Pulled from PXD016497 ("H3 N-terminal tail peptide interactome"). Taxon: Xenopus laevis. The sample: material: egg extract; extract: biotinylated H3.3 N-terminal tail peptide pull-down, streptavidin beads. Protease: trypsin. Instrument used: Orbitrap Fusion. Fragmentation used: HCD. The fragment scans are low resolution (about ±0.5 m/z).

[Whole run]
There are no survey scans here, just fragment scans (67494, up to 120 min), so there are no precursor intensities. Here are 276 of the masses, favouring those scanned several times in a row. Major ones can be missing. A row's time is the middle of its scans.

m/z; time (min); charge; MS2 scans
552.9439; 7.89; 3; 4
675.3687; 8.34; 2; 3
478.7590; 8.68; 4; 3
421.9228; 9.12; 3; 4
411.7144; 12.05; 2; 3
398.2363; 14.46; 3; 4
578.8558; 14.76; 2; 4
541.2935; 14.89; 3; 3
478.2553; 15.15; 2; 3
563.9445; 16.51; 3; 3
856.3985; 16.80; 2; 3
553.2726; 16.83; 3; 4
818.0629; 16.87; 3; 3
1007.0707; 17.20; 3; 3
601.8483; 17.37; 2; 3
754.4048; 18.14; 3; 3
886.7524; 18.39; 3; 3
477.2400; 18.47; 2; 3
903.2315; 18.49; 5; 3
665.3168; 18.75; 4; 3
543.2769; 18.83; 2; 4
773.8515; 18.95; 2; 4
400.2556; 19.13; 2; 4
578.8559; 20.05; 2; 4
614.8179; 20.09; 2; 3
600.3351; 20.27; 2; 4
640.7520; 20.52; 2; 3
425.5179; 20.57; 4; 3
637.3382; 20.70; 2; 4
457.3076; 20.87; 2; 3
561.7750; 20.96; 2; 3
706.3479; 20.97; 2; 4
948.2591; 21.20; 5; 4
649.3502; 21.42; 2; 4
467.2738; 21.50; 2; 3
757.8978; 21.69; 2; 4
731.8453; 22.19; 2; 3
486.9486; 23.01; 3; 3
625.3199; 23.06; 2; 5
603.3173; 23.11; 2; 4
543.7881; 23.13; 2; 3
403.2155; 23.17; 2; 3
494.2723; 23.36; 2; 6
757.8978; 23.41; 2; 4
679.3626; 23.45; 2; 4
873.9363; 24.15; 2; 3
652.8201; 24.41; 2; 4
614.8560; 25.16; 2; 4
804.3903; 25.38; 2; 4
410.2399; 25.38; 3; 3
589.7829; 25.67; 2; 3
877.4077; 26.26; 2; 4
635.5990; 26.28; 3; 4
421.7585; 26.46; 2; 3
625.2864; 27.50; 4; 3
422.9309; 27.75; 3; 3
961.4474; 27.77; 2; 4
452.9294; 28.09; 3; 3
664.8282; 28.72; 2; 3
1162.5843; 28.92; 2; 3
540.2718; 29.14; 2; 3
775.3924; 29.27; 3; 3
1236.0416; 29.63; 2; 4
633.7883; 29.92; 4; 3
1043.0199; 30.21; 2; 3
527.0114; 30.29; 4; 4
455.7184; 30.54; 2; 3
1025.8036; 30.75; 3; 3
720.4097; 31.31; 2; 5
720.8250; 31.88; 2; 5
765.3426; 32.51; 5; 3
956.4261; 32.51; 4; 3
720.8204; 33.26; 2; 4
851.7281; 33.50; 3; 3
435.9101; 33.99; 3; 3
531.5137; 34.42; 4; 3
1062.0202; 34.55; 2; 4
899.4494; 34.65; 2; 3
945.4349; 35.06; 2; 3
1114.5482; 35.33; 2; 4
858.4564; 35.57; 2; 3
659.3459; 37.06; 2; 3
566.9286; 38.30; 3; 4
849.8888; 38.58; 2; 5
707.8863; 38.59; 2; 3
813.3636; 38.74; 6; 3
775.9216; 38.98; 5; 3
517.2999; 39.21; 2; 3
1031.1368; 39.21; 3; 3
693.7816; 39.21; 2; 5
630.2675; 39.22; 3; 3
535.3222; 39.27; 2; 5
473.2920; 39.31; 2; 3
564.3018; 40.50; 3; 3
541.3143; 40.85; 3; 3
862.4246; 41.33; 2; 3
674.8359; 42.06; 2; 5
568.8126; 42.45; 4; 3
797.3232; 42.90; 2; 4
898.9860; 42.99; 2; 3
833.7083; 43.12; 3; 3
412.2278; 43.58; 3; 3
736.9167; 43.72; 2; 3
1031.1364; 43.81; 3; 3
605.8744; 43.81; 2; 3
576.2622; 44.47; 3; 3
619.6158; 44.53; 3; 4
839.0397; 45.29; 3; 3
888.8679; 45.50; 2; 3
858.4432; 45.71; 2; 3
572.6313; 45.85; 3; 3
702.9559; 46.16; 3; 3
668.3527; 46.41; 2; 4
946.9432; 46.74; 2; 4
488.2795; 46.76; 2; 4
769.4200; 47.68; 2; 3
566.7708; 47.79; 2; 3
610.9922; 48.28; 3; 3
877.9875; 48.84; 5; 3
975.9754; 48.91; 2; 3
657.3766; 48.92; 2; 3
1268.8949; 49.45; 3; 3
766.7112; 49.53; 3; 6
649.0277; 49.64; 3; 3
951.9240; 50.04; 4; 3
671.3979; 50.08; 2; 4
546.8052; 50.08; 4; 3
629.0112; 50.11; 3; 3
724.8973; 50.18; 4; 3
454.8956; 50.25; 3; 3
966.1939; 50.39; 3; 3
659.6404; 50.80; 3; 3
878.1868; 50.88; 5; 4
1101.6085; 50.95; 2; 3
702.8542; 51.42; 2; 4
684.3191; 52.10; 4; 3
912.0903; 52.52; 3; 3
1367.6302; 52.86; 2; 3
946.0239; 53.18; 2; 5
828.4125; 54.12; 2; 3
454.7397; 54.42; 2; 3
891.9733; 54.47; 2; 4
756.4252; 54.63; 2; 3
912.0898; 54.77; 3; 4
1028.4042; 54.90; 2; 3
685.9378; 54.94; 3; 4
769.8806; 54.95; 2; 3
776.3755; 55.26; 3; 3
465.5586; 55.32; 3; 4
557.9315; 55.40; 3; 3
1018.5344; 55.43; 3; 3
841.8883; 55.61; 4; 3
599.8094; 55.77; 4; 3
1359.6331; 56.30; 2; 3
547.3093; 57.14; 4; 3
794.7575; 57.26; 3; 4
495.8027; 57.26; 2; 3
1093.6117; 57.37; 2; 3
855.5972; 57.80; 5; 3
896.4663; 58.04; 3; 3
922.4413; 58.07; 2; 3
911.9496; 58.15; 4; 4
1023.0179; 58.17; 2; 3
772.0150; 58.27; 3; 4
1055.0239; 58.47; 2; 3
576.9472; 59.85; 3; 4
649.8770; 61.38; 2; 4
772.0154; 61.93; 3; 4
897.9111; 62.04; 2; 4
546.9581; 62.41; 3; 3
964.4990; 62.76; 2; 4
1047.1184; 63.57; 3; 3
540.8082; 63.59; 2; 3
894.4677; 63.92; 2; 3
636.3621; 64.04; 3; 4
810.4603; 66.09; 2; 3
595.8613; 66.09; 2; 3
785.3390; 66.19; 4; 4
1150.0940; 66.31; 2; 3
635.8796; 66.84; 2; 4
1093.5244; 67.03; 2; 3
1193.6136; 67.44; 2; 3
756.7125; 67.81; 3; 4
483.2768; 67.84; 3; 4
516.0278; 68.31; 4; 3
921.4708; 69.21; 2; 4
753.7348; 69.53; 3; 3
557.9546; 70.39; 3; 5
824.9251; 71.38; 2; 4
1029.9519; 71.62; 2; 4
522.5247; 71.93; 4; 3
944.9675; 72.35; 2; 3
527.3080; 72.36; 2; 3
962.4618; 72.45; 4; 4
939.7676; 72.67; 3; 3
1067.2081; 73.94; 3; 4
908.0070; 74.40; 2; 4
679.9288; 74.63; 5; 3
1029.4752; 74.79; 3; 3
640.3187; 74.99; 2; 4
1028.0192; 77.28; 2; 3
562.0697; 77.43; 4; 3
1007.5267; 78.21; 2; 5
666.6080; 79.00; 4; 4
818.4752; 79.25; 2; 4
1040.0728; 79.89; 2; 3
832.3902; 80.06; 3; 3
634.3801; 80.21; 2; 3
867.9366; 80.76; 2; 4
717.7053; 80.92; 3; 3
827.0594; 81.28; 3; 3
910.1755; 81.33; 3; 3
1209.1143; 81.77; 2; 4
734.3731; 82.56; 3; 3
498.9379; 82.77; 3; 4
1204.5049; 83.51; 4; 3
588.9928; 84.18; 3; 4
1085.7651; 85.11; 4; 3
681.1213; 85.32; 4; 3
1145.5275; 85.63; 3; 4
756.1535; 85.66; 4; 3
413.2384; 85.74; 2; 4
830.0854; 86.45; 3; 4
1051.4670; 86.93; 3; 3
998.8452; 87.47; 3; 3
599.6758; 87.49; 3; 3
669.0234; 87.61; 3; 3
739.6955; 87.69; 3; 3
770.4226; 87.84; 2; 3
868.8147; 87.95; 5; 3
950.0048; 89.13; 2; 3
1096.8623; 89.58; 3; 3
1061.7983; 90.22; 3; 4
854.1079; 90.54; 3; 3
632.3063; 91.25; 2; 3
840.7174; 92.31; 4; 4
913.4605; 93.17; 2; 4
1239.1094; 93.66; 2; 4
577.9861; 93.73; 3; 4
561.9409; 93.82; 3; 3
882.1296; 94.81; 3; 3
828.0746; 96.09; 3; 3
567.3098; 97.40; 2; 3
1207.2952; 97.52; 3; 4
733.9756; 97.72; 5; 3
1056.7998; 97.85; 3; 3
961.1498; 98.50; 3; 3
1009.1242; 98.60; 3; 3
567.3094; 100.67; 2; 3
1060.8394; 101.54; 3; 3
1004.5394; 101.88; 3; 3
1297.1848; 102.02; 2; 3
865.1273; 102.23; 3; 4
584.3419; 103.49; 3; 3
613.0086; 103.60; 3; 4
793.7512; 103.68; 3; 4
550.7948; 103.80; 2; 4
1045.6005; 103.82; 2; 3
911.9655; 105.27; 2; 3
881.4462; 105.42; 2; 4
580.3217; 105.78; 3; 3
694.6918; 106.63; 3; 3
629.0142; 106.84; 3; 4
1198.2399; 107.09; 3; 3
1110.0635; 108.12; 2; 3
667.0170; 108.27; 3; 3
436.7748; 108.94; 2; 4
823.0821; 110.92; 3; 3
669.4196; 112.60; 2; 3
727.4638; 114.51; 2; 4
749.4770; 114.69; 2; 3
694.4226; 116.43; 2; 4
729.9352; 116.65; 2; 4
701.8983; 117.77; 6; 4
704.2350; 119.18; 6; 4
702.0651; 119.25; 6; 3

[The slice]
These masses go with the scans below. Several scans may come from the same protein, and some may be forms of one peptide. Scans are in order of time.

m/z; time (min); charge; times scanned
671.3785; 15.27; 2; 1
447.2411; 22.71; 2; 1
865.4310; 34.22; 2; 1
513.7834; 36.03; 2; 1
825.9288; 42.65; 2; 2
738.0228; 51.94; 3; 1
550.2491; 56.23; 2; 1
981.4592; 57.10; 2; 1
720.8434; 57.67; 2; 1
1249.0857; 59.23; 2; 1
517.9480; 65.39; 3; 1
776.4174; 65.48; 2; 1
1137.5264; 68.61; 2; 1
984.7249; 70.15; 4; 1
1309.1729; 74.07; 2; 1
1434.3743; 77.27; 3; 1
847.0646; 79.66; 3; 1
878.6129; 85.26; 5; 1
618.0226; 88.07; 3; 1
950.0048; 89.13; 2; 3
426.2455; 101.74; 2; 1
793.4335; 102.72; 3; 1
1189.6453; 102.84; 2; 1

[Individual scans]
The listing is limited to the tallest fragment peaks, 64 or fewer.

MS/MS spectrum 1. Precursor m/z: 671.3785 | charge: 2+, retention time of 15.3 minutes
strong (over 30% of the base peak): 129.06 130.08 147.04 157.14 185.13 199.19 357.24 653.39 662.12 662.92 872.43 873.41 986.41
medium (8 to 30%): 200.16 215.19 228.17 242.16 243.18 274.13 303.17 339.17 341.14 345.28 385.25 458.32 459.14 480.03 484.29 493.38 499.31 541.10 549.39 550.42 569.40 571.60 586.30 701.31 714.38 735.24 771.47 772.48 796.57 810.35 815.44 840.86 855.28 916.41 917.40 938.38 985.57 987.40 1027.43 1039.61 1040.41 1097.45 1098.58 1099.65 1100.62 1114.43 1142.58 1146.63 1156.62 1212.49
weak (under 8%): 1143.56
Match: ELNLGTKSPGVAR (99%)
Source protein: Programmed cell death protein 4 (MGC69154, A0A8J1LID9)
Annotation:
345.28 → y3 +VAR
499.31 → y5 +PG
586.30 → y6 +S
714.38 → y7 +K
815.44 → y8 +T
872.43 → y9 +G
985.57 → y10 +L
493.38 → y10++
1099.65 → y11 +N
357.24 → b3 +ELN
157.14 → y1-H2O
228.17 → y2-H2O
385.25 → y4-NH3
339.17 → b3-H2O
215.19 → a2
662.12 → prec-H2O++
873.41 → y9 isotope
1100.62 → y11 isotope

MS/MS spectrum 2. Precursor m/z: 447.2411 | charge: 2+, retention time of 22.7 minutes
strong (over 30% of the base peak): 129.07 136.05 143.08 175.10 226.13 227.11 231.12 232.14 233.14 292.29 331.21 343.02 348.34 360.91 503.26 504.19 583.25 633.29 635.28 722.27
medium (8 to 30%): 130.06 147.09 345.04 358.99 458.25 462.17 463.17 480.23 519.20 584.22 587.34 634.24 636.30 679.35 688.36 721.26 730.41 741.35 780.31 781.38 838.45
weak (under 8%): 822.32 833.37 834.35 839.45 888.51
Match: ATSVCATIK (90%)
Source protein: TRAF3 interacting protein 2 L homeolog isoform X1 (traf3ip3.L, A0A8J1M5M6)
Annotation:
147.09 → y1 +K
721.26 → y7
822.32 → y8 +T
358.99 → b4
462.17 → b5 +C
129.07 → y1-H2O
360.91 → y3 or y7++

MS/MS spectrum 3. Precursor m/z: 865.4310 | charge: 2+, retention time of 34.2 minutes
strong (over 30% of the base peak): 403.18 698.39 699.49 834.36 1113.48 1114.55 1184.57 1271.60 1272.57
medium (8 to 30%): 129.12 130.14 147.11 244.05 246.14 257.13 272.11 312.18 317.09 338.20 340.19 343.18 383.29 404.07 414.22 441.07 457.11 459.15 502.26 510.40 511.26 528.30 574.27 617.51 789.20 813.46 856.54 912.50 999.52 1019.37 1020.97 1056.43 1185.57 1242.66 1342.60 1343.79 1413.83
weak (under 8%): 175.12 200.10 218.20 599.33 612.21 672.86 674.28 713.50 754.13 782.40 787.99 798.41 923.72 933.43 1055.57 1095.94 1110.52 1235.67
Match: GMGAAASAGGSVDPVVGQAK (99%)
Source protein: Nonsense-mediated mRNA decay factor SMG9 (smg9, Q05AW9)
Annotation:
147.11 → y1 +K
218.20 → y2 +A
403.18 → y4 +GQ
502.26 → y5 +V
698.39 → y7 +PV
813.46 → y8 +D
912.50 → y9 +V
999.52 → y10 +S
1056.43 → y11 +G
1113.48 → y12 +G
1184.57 → y13 +A
1271.60 → y14 +S
1342.60 → y15 +A
1413.83 → y16 +A
246.14 → b3 +GMG
317.09 → b4 +A
459.15 → b6 +AA
674.28 → b9 +SAG
129.12 → y1-H2O
200.10 → y2-H2O
441.07 → b6-H2O
528.30 → b7-H2O
599.33 → b8-H2O
856.54 → prec-H2O++
404.07 → y4 isotope
699.49 → y7 isotope
1114.55 → y12 isotope
1185.57 → y13 isotope
1272.57 → y14 isotope
1343.79 → y15 isotope

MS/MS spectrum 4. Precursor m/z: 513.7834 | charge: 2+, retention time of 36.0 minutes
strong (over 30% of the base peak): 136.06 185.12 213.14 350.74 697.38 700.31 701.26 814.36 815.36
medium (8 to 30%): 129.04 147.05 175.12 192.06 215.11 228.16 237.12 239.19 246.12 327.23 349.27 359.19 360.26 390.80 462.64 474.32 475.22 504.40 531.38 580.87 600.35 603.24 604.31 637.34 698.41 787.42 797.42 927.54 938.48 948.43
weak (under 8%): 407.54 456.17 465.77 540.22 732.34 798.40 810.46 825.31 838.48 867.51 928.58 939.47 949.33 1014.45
Match: VLNPEDIAR (99%)
Source protein: Programmed cell death protein 4 (MGC69154, A0A8J1LID9)
Annotation:
175.12 → y1 +R
246.12 → y2 +A
359.19 → y3 +I
474.32 → y4 +D
603.24 → y5 +E
700.31 → y6 +P
350.74 → y6++
814.36 → y7 +N
407.54 → y7++
927.54 → y8 +L
213.14 → b2 +VL
327.23 → b3 +N
228.16 → y2-H2O
456.17 → y4-H2O
797.42 → y7-NH3
185.12 → a2
701.26 → y6 isotope
798.40 → y7-NH3 isotope
815.36 → y7 isotope
928.58 → y8 isotope

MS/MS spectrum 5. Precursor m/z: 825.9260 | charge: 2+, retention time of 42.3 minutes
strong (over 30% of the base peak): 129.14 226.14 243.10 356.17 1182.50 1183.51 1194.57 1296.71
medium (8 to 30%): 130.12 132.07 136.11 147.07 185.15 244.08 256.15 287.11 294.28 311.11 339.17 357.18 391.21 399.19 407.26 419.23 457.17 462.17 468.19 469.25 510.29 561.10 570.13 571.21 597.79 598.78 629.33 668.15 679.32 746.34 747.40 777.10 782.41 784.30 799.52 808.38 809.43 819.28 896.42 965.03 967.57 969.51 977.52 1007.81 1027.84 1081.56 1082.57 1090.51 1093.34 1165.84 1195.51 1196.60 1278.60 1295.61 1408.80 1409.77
Match: NQLITNANNTVSSFK (99%)
Source protein: Heat shock protein 105 kDa (hsph1.L, Q6GPQ2)
Annotation:
147.07 → y1 +K
294.28 → y2 +F
468.19 → y4 +SS
782.41 → y7 +NTV
896.42 → y8 +N
967.57 → y9 +A
1081.56 → y10 +N
1182.50 → y11 +T
1295.61 → y12 +I
1408.80 → y13 +L
243.10 → b2 +NQ
356.17 → b3 +L
469.25 → b4 +I
129.14 → y1-H2O
1278.60 → y12-NH3
226.14 → b2-NH3
339.17 → b3-NH3
357.18 → b3 isotope
1409.77 → y13 isotope

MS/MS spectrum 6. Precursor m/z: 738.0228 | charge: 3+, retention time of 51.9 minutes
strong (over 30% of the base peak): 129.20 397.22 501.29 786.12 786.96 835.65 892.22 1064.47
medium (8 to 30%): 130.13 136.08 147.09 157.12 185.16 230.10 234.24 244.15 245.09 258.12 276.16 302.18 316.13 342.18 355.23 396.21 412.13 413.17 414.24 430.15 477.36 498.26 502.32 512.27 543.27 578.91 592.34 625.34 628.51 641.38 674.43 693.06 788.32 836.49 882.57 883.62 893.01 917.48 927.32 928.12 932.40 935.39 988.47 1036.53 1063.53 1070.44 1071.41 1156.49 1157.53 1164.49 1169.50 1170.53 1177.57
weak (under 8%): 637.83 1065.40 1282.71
Match: GGDEALVGEEVPRDWTPQEK (99%)
Source protein: Programmed cell death protein 4 (MGC69154, A0A8J1LID9)
Annotation:
147.09 → y1 +K
276.16 → y2 +E
501.29 → y4 +PQ
788.32 → y6 +WT
1156.49 → y9 +PRD
578.91 → y9++
628.51 → y10++ +V
693.06 → y11++ +E
786.12 → y13++ +GE
835.65 → y14++ +V
892.22 → y15++ +L
927.32 → y16++ +A
230.10 → b3 +GGD
430.15 → b5 +EA
543.27 → b6 +L
129.20 → y1-H2O
258.12 → y2-H2O
412.13 → b5-H2O
502.32 → y4 isotope

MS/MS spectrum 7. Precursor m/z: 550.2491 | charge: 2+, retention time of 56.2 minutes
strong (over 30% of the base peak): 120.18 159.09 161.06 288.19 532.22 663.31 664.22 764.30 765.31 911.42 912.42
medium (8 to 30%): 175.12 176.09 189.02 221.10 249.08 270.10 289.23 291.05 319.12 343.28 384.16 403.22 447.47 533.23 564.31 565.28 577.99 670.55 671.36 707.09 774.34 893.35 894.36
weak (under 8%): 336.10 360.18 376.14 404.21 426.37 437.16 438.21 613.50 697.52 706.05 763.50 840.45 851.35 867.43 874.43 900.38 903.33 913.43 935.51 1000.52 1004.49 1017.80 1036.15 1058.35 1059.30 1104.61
Match: GMFTMEDLR (99%)
Source protein: V-type proton ATPase subunit F (atp6s14, Q9I8H3)
Annotation:
175.12 → y1 +R
288.19 → y2 +L
403.22 → y3 +D
532.22 → y4 +E
663.31 → y5 +M
764.30 → y6 +T
911.42 → y7 +F
189.02 → b2 +GM
336.10 → b3 +F
437.16 → b4 +T
270.10 → y2-H2O
893.35 → y7-H2O
319.12 → b3-NH3
161.06 → a2
120.18 → immonium F
404.21 → y3 isotope
533.23 → y4 isotope
664.22 → y5 isotope
765.31 → y6 isotope

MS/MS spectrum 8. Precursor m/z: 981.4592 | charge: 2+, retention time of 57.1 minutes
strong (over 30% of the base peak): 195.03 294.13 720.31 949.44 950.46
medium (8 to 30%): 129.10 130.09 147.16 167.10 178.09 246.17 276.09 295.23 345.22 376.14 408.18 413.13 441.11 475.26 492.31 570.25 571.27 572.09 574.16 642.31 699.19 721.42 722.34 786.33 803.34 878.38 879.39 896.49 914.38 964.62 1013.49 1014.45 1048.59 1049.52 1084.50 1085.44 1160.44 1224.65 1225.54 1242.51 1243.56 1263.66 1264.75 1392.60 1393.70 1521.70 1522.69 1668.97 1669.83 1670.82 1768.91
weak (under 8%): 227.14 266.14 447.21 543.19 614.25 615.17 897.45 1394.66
Match: QTKWQLEKAEC(triox)FQM(ox)K (40%) / HNYRKAGSVM(ox)FEYGMR (10%) / another sequence or form (50%)
Source protein: Golgin subfamily A member 4 isoform X1 (golga4.L, A0A8J1KZ94), if the peptide is right
Annotation (best match):
147.16 → y1 +K
294.13 → y2 +M(ox)
720.31 → y5 +C(triox)FQ
1048.59 → y8 +KAE
914.38 → b7
1393.70 → b11
129.10 → y1-H2O
276.09 → y2-H2O
1160.44 → y9-NH3
896.49 → b7-H2O
1224.65 → b10-H2O
1522.69 → b12-H2O
721.42 → y5 isotope
1049.52 → y8 isotope
1394.66 → b11 isotope

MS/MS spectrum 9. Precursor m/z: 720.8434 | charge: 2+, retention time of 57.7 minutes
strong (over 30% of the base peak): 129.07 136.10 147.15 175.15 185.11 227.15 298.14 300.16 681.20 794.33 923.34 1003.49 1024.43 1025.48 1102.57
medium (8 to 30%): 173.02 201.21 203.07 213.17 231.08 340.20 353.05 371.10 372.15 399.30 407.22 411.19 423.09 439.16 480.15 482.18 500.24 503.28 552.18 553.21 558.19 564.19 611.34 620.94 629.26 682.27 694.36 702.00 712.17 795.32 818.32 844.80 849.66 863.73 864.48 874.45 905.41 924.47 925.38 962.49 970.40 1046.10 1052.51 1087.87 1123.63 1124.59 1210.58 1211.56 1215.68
Match: ETSVTEIEETFR (99%)
Source protein: V-type proton ATPase subunit F (atp6s14, Q9I8H3)
Annotation:
175.15 → y1 +R
423.09 → y3 +TF
552.18 → y4 +E
681.20 → y5 +E
794.33 → y6 +I
923.34 → y7 +E
1024.43 → y8 +T
1123.63 → y9 +V
1210.58 → y10 +S
231.08 → b2 +ET
905.41 → y7-H2O
500.24 → b5-H2O
629.26 → b6-H2O
203.07 → a2
682.27 → y5 isotope
795.32 → y6 isotope
924.47 → y7 isotope
1025.48 → y8 isotope
1211.56 → y10 isotope

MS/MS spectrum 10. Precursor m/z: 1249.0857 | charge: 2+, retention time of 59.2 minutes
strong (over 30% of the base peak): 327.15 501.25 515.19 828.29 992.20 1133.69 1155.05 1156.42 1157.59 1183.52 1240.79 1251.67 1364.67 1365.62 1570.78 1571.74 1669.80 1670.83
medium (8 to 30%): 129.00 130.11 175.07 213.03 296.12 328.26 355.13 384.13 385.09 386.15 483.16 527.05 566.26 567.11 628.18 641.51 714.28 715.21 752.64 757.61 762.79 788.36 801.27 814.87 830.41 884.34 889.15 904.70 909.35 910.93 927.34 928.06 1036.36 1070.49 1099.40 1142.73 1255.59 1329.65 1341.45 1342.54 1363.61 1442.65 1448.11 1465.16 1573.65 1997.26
Against scan 6, the neutral mass is about 285.11 Da heavier. Recurring here: scan 6's y4, y6 and y9. Shifted by that mass: that scan's b3 to 515.19 (b6 here), b5 to 715.21 (b8 here), b6 to 828.29 (b9 here).
Match: MGPGGDEALVGEEVPRDWTPQEK (99%)
Source protein: Programmed cell death protein 4 (MGC69154, A0A8J1LID9)
Annotation:
501.25 → y4
788.36 → y6 +WT
1156.42 → y9 +PRD
1255.59 → y10 +V
757.61 → y12++ +EE
1570.78 → y13 +G
1669.80 → y14 +V
992.20 → y17++ +EAL
1155.05 → y21++
1183.52 → y22++ +G
515.19 → b6
715.21 → b8 +EA
828.29 → b9 +L
927.34 → b10 +V
1341.45 → b14
129.00 → y1-H2O
386.15 → y3-H2O
483.16 → y4-H2O
909.35 → b10-H2O
1157.59 → y9 isotope
1670.83 → y14 isotope

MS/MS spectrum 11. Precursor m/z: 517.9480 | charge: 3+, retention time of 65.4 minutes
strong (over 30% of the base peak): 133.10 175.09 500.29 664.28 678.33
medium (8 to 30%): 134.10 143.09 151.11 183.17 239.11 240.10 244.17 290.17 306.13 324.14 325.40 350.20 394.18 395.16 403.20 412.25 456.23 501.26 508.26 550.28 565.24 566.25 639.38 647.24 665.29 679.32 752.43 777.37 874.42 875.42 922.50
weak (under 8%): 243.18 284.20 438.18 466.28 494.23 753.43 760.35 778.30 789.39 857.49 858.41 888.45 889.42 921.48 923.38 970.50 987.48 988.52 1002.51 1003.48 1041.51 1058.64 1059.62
Match: AVADHALPLNFLDR (98%)
Source protein: Programmed cell death protein 4 (MGC69154, A0A8J1LID9)
Annotation:
175.09 → y1 +R
290.17 → y2 +D
403.20 → y3 +L
550.28 → y4 +F
664.28 → y5 +N
777.37 → y6 +L
874.42 → y7 +P
987.48 → y8 +L
1058.64 → y9 +A
565.24 → b6
678.33 → b7 +L
888.45 → b9 +PL
1002.51 → b10 +N
760.35 → y6-NH3
857.49 → y7-NH3
970.50 → y8-NH3
143.09 → a2
466.28 → a5
665.29 → y5 isotope
679.32 → b7 isotope
778.30 → y6 isotope
858.41 → y7-NH3 isotope
875.42 → y7 isotope
988.52 → y8 isotope
1003.48 → b10 isotope
1059.62 → y9 isotope

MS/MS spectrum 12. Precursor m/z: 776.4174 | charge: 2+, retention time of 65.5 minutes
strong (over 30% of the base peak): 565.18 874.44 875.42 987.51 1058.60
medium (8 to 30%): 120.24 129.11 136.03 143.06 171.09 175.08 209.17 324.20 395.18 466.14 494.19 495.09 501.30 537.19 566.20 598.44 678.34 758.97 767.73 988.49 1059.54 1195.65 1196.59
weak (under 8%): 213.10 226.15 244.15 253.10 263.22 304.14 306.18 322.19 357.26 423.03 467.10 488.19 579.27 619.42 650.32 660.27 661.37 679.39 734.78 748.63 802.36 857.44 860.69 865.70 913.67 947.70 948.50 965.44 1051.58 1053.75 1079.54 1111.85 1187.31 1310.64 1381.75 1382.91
The same neutral mass as scan 11, at another charge and at about the same time. Shared peaks include scan 11's b6, b7, y1, y7, y8 and y9.
Match: AVADHALPLNFLDR (99%)
Source protein: Programmed cell death protein 4 (MGC69154, A0A8J1LID9)
Annotation:
175.08 → y1 +R
874.44 → y7
987.51 → y8 +L
1058.60 → y9 +A
1195.65 → y10 +H
598.44 → y10++
1310.64 → y11 +D
1381.75 → y12 +A
171.09 → b2 +AV
357.26 → b4 +AD
494.19 → b5 +H
565.18 → b6 +A
678.34 → b7 +L
857.44 → y7-NH3
660.27 → b7-H2O
143.06 → a2
466.14 → a5
537.19 → a6
650.32 → a7
120.24 → immonium F
566.20 → b6 isotope
679.39 → b7 isotope
875.42 → y7 isotope
988.49 → y8 isotope
1059.54 → y9 isotope
1382.91 → y12 isotope

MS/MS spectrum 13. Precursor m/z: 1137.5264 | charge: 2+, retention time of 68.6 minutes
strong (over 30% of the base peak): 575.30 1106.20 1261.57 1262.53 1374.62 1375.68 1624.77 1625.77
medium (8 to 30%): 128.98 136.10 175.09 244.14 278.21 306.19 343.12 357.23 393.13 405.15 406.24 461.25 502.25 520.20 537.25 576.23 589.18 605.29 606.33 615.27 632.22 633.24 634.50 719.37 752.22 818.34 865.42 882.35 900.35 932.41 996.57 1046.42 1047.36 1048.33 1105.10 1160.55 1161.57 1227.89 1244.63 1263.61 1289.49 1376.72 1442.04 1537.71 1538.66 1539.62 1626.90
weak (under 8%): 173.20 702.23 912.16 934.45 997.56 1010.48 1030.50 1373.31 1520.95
Match: GSYNDLSYITNNNQDGIVMR (99%)
Source protein: Phosphatidylserine decarboxylase proenzyme, mitochondrial (pisd.L, Q640X5)
Annotation:
175.09 → y1 +R
306.19 → y2 +M
575.30 → y5 +GIV
818.34 → y7 +QD
932.41 → y8 +N
1046.42 → y9 +N
1160.55 → y10 +N
1261.57 → y11 +T
1374.62 → y12 +I
1537.71 → y13 +Y
1624.77 → y14 +S
537.25 → b5
900.35 → b8 +LSY
1244.63 → y11-NH3
520.20 → b5-NH3
632.22 → b6-H2O
633.24 → b6-NH3
719.37 → b7-H2O
882.35 → b8-H2O
405.15 → y3 or b4-NH3
136.10 → immonium Y
576.23 → y5 isotope
1161.57 → y10 isotope
1262.53 → y11 isotope
1538.66 → y13 isotope
1625.77 → y14 isotope

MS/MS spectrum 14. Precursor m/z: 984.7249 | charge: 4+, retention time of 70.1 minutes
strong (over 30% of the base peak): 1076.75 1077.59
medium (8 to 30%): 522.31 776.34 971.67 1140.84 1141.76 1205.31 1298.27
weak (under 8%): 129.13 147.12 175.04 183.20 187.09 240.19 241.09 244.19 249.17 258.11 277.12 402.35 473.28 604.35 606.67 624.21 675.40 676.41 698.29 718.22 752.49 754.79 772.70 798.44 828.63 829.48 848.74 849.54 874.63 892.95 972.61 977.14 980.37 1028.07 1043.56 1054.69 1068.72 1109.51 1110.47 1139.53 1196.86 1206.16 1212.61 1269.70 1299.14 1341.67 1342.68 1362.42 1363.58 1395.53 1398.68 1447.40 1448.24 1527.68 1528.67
Match: FELPHQSTGTNQ(deam)GEQEPINMMRPTPAPGLTAMAVQR (60%) / FELPHQSTGTN(deam)QGEQEPINMMRPTPAPGLTAMAVQR (25%) / FELPHQ(deam)STGTNQGEQEPINMMRPTPAPGLTAMAVQR (5%)
Source protein: Immunoglobulin-binding protein 1 (XELAEV_18038637mg, A0A974C653)
Annotation (best match):
175.04 → y1 +R
402.35 → y3 +VQ
473.28 → y4 +A
604.35 → y5 +M
675.40 → y6 +A
776.34 → y7 +T
1043.56 → y10 +PGL
522.31 → y10++
971.67 → y18++
1028.07 → y19++ +I
1076.75 → y20++ +P
1140.84 → y21++ +E
1205.31 → y22++ +Q
1269.70 → y23++ +E
1298.27 → y24++ +G
277.12 → b2 +FE
624.21 → b5 +LPH
752.49 → b6 +Q
1212.61 → b11
1341.67 → b12 +Q(deam)
1398.68 → b13 +G
1527.68 → b14 +E
892.95 → b16++ +QE
1447.40 → b26++
249.17 → a2
1342.68 → b12 isotope
1528.67 → b14 isotope

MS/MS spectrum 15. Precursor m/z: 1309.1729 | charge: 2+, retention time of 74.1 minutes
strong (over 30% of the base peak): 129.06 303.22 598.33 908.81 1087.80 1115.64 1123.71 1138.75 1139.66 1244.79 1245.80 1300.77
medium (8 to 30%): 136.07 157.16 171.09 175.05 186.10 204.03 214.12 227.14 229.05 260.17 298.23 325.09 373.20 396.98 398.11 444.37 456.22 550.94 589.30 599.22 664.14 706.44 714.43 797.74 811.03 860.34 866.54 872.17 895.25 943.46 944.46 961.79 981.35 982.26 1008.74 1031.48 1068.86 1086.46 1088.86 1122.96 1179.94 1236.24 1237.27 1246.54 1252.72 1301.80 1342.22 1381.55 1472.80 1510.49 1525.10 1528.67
Match: NVKPMVQEYFEHGDTGEVIALLK (99%)
Source protein: Programmed cell death protein 4 (MGC69154, A0A8J1LID9)
Annotation:
260.17 → y2 +LK
373.20 → y3 +L
444.37 → y4 +A
943.46 → y9
1115.64 → y11 +GD
1252.72 → y12 +H
1381.55 → y13 +E
1528.67 → y14 +F
1138.75 → y20++
214.12 → b2 +NV
1087.80 → b19++
129.06 → y1-H2O
325.09 → b3-NH3
186.10 → a2
136.07 → immonium Y
944.46 → y9 isotope

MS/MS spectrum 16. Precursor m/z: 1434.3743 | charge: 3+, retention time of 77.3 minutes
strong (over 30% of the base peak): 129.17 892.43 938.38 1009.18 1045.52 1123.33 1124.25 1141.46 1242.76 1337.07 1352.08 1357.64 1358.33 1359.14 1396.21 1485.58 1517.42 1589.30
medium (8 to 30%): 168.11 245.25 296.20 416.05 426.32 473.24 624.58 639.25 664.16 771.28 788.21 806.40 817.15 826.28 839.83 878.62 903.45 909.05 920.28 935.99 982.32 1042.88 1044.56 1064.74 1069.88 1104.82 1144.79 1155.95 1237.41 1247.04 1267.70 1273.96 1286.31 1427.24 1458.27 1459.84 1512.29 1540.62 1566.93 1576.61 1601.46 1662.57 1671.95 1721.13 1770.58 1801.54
Match: unknown

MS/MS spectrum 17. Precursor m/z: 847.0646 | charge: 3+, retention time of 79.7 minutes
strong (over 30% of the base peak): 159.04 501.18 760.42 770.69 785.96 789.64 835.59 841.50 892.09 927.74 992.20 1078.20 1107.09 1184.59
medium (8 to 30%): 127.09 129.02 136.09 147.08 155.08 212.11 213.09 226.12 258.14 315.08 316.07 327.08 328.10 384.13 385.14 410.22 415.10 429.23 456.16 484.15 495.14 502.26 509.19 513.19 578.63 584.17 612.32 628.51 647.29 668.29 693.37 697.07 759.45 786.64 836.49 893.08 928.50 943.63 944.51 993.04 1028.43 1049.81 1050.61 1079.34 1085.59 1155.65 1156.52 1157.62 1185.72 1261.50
Relative to scan 6, the neutral mass is about 327.13 Da heavier. Recurring here: scan 6's y1, y4, y10++, y13++, y14++, y15++ and y16++.
Match: (ac)-MGPGGDEALVGEEVPRDWTPQEK (99%)
Source protein: Programmed cell death protein 4 (MGC69154, A0A8J1LID9)
Annotation:
147.08 → y1 +K
501.18 → y4 +PQE
628.51 → y10++
785.96 → y13++ +GEE
835.59 → y14++ +V
892.09 → y15++ +L
927.74 → y16++ +A
992.20 → y17++ +E
1049.81 → y18++ +D
1078.20 → y19++ +G
770.69 → y21+++ +PG
789.64 → y22+++ +G
129.02 → y1-H2O
258.14 → y2-H2O
484.15 → y4-NH3
668.29 → b7-H2O
578.63 → b12++ or y9++
841.50 → prec-H2O+++
159.04 → immonium W

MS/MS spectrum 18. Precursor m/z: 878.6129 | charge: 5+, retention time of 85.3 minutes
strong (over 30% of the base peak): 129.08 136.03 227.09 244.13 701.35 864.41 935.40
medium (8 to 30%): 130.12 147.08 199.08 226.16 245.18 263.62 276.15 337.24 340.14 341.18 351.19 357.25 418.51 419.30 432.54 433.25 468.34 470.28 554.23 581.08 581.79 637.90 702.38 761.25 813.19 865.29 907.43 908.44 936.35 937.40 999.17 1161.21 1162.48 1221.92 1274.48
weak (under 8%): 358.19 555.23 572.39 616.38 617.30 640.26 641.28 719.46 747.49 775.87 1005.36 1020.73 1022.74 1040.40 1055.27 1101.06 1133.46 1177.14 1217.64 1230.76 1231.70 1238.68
Match: no reliable match

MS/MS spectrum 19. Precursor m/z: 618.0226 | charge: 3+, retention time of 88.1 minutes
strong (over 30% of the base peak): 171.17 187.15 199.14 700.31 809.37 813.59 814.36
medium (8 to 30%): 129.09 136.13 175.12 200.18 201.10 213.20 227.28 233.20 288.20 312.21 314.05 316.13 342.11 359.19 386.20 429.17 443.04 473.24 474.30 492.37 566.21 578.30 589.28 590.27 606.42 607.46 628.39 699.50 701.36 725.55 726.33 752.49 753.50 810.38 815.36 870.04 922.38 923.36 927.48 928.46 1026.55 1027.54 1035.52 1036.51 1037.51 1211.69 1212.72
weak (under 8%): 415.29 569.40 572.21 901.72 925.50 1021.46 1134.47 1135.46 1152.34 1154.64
Relative to scan 4, this peptide measures about 825.49 Da heavier. Shared peaks include scan 4's y1, y3, y4, y6, y7 and y8.
Match: LLSDLVGKVLNPEDIAR (99%)
Source protein: Programmed cell death protein 4 (MGC69154, A0A8J1LID9)
Annotation:
175.12 → y1 +R
359.19 → y3 +IA
474.30 → y4 +D
700.31 → y6 +PE
814.36 → y7 +N
927.48 → y8 +L
1026.55 → y9 +V
1154.64 → y10 +K
578.30 → y10++
1211.69 → y11 +G
606.42 → y11++
813.59 → y15++
870.04 → y16++ +L
227.28 → b2 +LL
314.05 → b3 +S
429.17 → b4 +D
925.50 → b9
199.14 → a2
701.36 → y6 isotope
815.36 → y7 isotope
928.46 → y8 isotope
1027.54 → y9 isotope

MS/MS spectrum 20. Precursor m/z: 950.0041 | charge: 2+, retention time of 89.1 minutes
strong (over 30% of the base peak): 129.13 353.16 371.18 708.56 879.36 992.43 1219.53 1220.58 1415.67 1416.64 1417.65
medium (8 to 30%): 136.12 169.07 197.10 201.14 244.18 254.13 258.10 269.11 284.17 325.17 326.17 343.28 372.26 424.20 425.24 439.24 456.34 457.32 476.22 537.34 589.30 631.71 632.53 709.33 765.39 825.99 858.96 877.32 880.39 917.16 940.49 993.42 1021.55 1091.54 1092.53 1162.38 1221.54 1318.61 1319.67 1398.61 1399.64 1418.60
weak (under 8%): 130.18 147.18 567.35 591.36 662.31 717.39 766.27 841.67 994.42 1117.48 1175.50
Match: ISLGLPVGAVINCADNTGGK (99%)
Source protein: Large ribosomal subunit protein uL14 (rpl23.S, Q6GNH1)
Annotation:
147.18 → y1 +K
476.22 → y5
591.36 → y6 +D
662.31 → y7 +A
765.39 → y8 +C
879.36 → y9 +N
992.43 → y10 +I
1091.54 → y11 +V
1219.53 → y13 +GA
1318.61 → y14 +V
1415.67 → y15 +P
708.56 → y15++
201.14 → b2 +IS
371.18 → b4 +LG
129.13 → y1-H2O
244.18 → y3-NH3
1398.61 → y15-NH3
353.16 → b4-H2O
343.28 → a4
456.34 → a5
372.26 → b4 isotope
766.27 → y8 isotope
880.39 → y9 isotope
993.42 → y10 isotope
1220.58 → y13 isotope
1319.67 → y14 isotope
1399.64 → y15-NH3 isotope
1416.64 → y15 isotope

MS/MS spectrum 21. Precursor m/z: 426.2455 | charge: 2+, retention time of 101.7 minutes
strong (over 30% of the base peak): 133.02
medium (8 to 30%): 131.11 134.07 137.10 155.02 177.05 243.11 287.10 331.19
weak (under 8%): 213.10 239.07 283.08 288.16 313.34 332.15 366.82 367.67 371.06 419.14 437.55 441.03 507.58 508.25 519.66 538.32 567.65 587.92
Match: no confident match

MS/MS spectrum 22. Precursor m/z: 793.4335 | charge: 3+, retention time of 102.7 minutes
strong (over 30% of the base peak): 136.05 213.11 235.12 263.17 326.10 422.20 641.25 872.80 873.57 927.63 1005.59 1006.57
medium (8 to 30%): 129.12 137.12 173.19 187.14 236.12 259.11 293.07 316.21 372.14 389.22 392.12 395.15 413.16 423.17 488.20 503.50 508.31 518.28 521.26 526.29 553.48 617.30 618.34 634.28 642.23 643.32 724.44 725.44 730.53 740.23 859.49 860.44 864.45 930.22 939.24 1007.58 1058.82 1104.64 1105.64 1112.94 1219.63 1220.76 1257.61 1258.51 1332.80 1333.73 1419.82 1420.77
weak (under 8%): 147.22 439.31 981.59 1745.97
Match: VYEELPDLSLDVPLAHVVLEK (99%)
Source protein: Programmed cell death protein 4 (MGC69154, A0A8J1LID9)
Annotation:
147.22 → y1 +K
389.22 → y3 +LE
488.20 → y4 +V
724.44 → y6 +HV
1005.59 → y9 +PLA
503.50 → y9++
1104.64 → y10 +V
1219.63 → y11 +D
1332.80 → y12 +L
1419.82 → y13 +S
872.80 → y16++ +PDL
1058.82 → y19++ +EEL
263.17 → b2 +VY
392.12 → b3 +E
521.26 → b4 +E
634.28 → b5 +L
129.12 → y1-H2O
259.11 → y2-NH3
372.14 → y3-NH3
235.12 → a2
864.45 → y16-NH3++ or y16-H2O++
136.05 → immonium Y
725.44 → y6 isotope
1006.57 → y9 isotope
1420.77 → y13 isotope

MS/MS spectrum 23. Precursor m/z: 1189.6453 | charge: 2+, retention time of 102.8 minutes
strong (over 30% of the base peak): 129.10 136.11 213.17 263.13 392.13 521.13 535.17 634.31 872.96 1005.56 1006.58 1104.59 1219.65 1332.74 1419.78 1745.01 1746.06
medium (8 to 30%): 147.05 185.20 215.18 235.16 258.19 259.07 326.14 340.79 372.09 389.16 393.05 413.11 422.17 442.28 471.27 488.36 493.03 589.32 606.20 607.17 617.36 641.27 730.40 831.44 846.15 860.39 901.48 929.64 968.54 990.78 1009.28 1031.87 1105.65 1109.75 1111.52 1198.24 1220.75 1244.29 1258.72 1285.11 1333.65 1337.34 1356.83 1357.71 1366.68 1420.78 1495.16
The same neutral mass as scan 22, in a different charge state and at about the same time. Shared peaks include scan 22's y3, y4, y9, y10, y11, y12, y13 and y16++.
Match: VYEELPDLSLDVPLAHVVLEK (99%)
Source protein: Programmed cell death protein 4 (MGC69154, A0A8J1LID9)
Annotation:
147.05 → y1 +K
389.16 → y3 +LE
488.36 → y4 +V
1005.56 → y9
1104.59 → y10 +V
1219.65 → y11 +D
1332.74 → y12 +L
1419.78 → y13 +S
1745.01 → y16 +PDL
872.96 → y16++
929.64 → y17++ +L
263.13 → b2 +VY
392.13 → b3 +E
521.13 → b4 +E
634.31 → b5 +L
129.10 → y1-H2O
258.19 → y2-H2O
372.09 → y3-NH3
471.27 → y4-NH3
235.16 → a2
606.20 → a5
136.11 → immonium Y
393.05 → b3 isotope
1006.58 → y9 isotope
1105.65 → y10 isotope
1220.75 → y11 isotope
1333.65 → y12 isotope
1420.78 → y13 isotope
1746.06 → y16 isotope

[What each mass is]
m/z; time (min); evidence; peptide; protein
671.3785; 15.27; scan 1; ELNLGTKSPGVAR; Programmed cell death protein 4 (A0A8J1LID9)
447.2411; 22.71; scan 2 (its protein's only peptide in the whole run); ATSVCATIK; traf3ip3.L (rests on one peptide)
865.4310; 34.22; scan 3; GMGAAASAGGSVDPVVGQAK; smg9
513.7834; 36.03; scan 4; VLNPEDIAR; Programmed cell death protein 4 (A0A8J1LID9)
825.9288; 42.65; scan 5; NQLITNANNTVSSFK; hsph1.L
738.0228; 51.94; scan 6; GGDEALVGEEVPRDWTPQEK; Programmed cell death protein 4 (A0A8J1LID9)
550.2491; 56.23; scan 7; GMFTMEDLR; atp6s14
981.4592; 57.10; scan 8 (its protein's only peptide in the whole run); QTKWQLEKAEC(triox)FQM(ox)K (only a guess); golga4.L, if the peptide is right (rests on one peptide)
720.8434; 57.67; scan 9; ETSVTEIEETFR; atp6s14
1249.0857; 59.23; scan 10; MGPGGDEALVGEEVPRDWTPQEK; Programmed cell death protein 4 (A0A8J1LID9)
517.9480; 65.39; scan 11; AVADHALPLNFLDR; Programmed cell death protein 4 (A0A8J1LID9)
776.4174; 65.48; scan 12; AVADHALPLNFLDR; Programmed cell death protein 4 (A0A8J1LID9)
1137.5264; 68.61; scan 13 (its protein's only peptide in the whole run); GSYNDLSYITNNNQDGIVMR; pisd.L (rests on one peptide)
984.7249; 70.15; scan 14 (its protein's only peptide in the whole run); FELPHQSTGTNQ(deam)GEQEPINMMRPTPAPGLTAMAVQR (site uncertain); Immunoglobulin-binding protein 1 (A0A974C653) (rests on one peptide)
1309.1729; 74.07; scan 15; NVKPMVQEYFEHGDTGEVIALLK; Programmed cell death protein 4 (A0A8J1LID9)
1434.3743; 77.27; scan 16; no label; -
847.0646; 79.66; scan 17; (ac)-MGPGGDEALVGEEVPRDWTPQEK; Programmed cell death protein 4 (A0A8J1LID9)
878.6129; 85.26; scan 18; no label; -
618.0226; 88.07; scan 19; LLSDLVGKVLNPEDIAR; Programmed cell death protein 4 (A0A8J1LID9)
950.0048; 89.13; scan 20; ISLGLPVGAVINCADNTGGK; rpl23.S
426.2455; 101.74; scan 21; no label; -
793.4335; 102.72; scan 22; VYEELPDLSLDVPLAHVVLEK; Programmed cell death protein 4 (A0A8J1LID9)
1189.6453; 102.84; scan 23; VYEELPDLSLDVPLAHVVLEK; Programmed cell death protein 4 (A0A8J1LID9)

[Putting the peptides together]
- Scans 1, 4, 6, 10, 11, 12, 15, 17, 19, 22 and 23: 8 peptides of Programmed cell death protein 4 (MGC69154, A0A8J1LID9). These scans cover residues 51-73, 185-220, 240-256, 286-299 and 426-446 of its 484 residues.
- Scans 7 and 9: 2 peptides of V-type proton ATPase subunit F (atp6s14, Q9I8H3). These scans cover residues 33-44 and 102-110 of its 110 residues.